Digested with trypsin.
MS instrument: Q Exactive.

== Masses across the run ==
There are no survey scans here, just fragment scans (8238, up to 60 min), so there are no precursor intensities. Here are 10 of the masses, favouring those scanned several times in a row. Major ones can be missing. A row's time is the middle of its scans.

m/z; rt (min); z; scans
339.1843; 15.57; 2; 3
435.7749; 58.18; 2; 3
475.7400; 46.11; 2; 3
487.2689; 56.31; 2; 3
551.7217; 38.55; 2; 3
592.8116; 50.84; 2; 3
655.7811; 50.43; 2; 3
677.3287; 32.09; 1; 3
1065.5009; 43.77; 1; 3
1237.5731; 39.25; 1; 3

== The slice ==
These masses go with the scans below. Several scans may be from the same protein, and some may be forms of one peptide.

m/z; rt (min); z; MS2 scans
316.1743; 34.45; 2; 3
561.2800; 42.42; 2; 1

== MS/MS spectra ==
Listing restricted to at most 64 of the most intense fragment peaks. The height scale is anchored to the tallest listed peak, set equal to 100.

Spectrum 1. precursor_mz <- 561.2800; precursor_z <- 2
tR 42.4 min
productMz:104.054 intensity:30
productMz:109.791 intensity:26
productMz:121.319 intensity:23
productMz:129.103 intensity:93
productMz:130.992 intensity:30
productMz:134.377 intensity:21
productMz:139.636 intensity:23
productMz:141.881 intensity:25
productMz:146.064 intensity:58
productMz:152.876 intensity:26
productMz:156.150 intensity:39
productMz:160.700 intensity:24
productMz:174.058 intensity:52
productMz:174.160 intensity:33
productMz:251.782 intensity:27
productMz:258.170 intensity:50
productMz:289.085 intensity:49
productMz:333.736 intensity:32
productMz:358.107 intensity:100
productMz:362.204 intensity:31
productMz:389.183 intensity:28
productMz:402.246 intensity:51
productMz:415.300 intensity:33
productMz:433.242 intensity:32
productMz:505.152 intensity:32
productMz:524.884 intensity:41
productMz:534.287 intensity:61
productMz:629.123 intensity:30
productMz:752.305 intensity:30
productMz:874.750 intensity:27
Annotation: 362.204: y3 +NTK, 433.242: y4 +A, 534.287: y5 +T, 174.058: b1 +[Acetyl]-M, 289.085: b2 +D, 129.103: y1-H2O, 358.107: b3-H2O, 146.064: a1, 104.054: imm. M
Peptide: [Acetyl]-MDSLVTANTK
How sure: 0.85

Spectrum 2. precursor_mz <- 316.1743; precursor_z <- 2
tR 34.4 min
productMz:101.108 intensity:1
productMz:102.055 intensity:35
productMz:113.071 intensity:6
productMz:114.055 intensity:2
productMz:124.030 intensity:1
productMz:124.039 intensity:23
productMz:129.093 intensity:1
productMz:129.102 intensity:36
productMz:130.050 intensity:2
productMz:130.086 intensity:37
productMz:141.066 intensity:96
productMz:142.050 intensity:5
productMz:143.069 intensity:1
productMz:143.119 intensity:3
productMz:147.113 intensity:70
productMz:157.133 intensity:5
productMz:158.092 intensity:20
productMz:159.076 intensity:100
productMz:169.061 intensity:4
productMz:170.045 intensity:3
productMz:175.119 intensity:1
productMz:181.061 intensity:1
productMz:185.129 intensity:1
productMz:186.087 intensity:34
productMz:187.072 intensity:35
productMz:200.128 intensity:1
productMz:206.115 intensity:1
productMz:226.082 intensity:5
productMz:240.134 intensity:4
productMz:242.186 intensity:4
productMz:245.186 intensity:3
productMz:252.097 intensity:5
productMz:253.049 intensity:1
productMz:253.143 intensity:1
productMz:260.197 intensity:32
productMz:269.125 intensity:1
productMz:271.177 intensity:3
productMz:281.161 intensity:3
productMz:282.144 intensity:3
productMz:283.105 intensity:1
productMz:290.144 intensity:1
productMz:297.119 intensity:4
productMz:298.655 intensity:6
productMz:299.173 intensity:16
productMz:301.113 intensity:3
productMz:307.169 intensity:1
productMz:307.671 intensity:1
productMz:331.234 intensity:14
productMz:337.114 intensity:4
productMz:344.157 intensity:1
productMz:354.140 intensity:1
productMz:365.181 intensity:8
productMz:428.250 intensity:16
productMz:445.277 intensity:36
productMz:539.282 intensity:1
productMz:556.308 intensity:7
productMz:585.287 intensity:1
Annotation: none
Peptide: unknown

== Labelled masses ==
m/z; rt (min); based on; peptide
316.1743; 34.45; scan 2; unlabelled
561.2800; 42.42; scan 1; [Acetyl]-MDSLVTANTK